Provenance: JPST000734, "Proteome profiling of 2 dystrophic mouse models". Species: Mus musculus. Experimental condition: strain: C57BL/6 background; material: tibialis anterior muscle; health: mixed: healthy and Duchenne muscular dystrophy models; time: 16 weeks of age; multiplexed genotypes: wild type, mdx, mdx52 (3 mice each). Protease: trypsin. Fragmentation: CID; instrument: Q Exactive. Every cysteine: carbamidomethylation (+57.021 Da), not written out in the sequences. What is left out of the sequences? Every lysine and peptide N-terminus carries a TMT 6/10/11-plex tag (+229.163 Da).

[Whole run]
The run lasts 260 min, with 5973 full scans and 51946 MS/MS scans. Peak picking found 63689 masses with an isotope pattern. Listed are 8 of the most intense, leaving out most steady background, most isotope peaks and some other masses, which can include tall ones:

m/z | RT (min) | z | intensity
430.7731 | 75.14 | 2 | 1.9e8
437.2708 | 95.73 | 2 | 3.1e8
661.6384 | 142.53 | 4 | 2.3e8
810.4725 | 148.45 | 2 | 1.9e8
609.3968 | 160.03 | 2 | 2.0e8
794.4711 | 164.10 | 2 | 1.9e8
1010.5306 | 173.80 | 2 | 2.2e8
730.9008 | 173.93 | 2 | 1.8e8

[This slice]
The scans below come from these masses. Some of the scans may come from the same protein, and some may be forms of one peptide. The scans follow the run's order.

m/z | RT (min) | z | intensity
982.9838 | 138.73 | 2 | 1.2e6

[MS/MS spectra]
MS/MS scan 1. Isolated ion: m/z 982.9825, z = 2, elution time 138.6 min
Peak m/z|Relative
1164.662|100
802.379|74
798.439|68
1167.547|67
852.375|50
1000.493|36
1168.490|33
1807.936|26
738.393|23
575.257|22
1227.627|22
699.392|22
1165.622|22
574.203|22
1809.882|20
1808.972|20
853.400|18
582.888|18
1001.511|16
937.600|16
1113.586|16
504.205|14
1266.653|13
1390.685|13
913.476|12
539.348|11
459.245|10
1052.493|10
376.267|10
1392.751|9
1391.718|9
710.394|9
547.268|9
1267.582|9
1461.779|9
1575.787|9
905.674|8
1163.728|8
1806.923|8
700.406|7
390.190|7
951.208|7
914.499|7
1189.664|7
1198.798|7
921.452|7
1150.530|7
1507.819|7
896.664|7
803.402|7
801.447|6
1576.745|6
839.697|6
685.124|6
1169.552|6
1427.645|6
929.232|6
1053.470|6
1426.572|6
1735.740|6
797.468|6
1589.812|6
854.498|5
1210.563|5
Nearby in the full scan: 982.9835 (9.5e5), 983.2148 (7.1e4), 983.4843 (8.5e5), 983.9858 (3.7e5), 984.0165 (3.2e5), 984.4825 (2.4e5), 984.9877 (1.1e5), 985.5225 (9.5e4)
Peptide: CNAYNISDVCYK (very high)
Source protein: Nebulin (Neb, A0A571BF58)
Peak identities: 798.439 = y4; 1167.547 = b8; 852.375 = b5; 1000.493 = y6; 1227.627 = y8; 699.392 = y3; 1001.511 = y6 M+1; 1113.586 = y7; 1390.685 = y9; 913.476 = y5; 539.348 = y2; 1052.493 = b7; 376.267 = y1; 547.268 = a3; 1461.779 = y10; 1575.787 = y11; 700.406 = y3 M+1; 390.190 = b1; 1150.530 = b8-NH3; 1210.563 = y8-NH3

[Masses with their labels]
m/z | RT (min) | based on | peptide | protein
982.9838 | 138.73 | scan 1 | CNAYNISDVCYK | Neb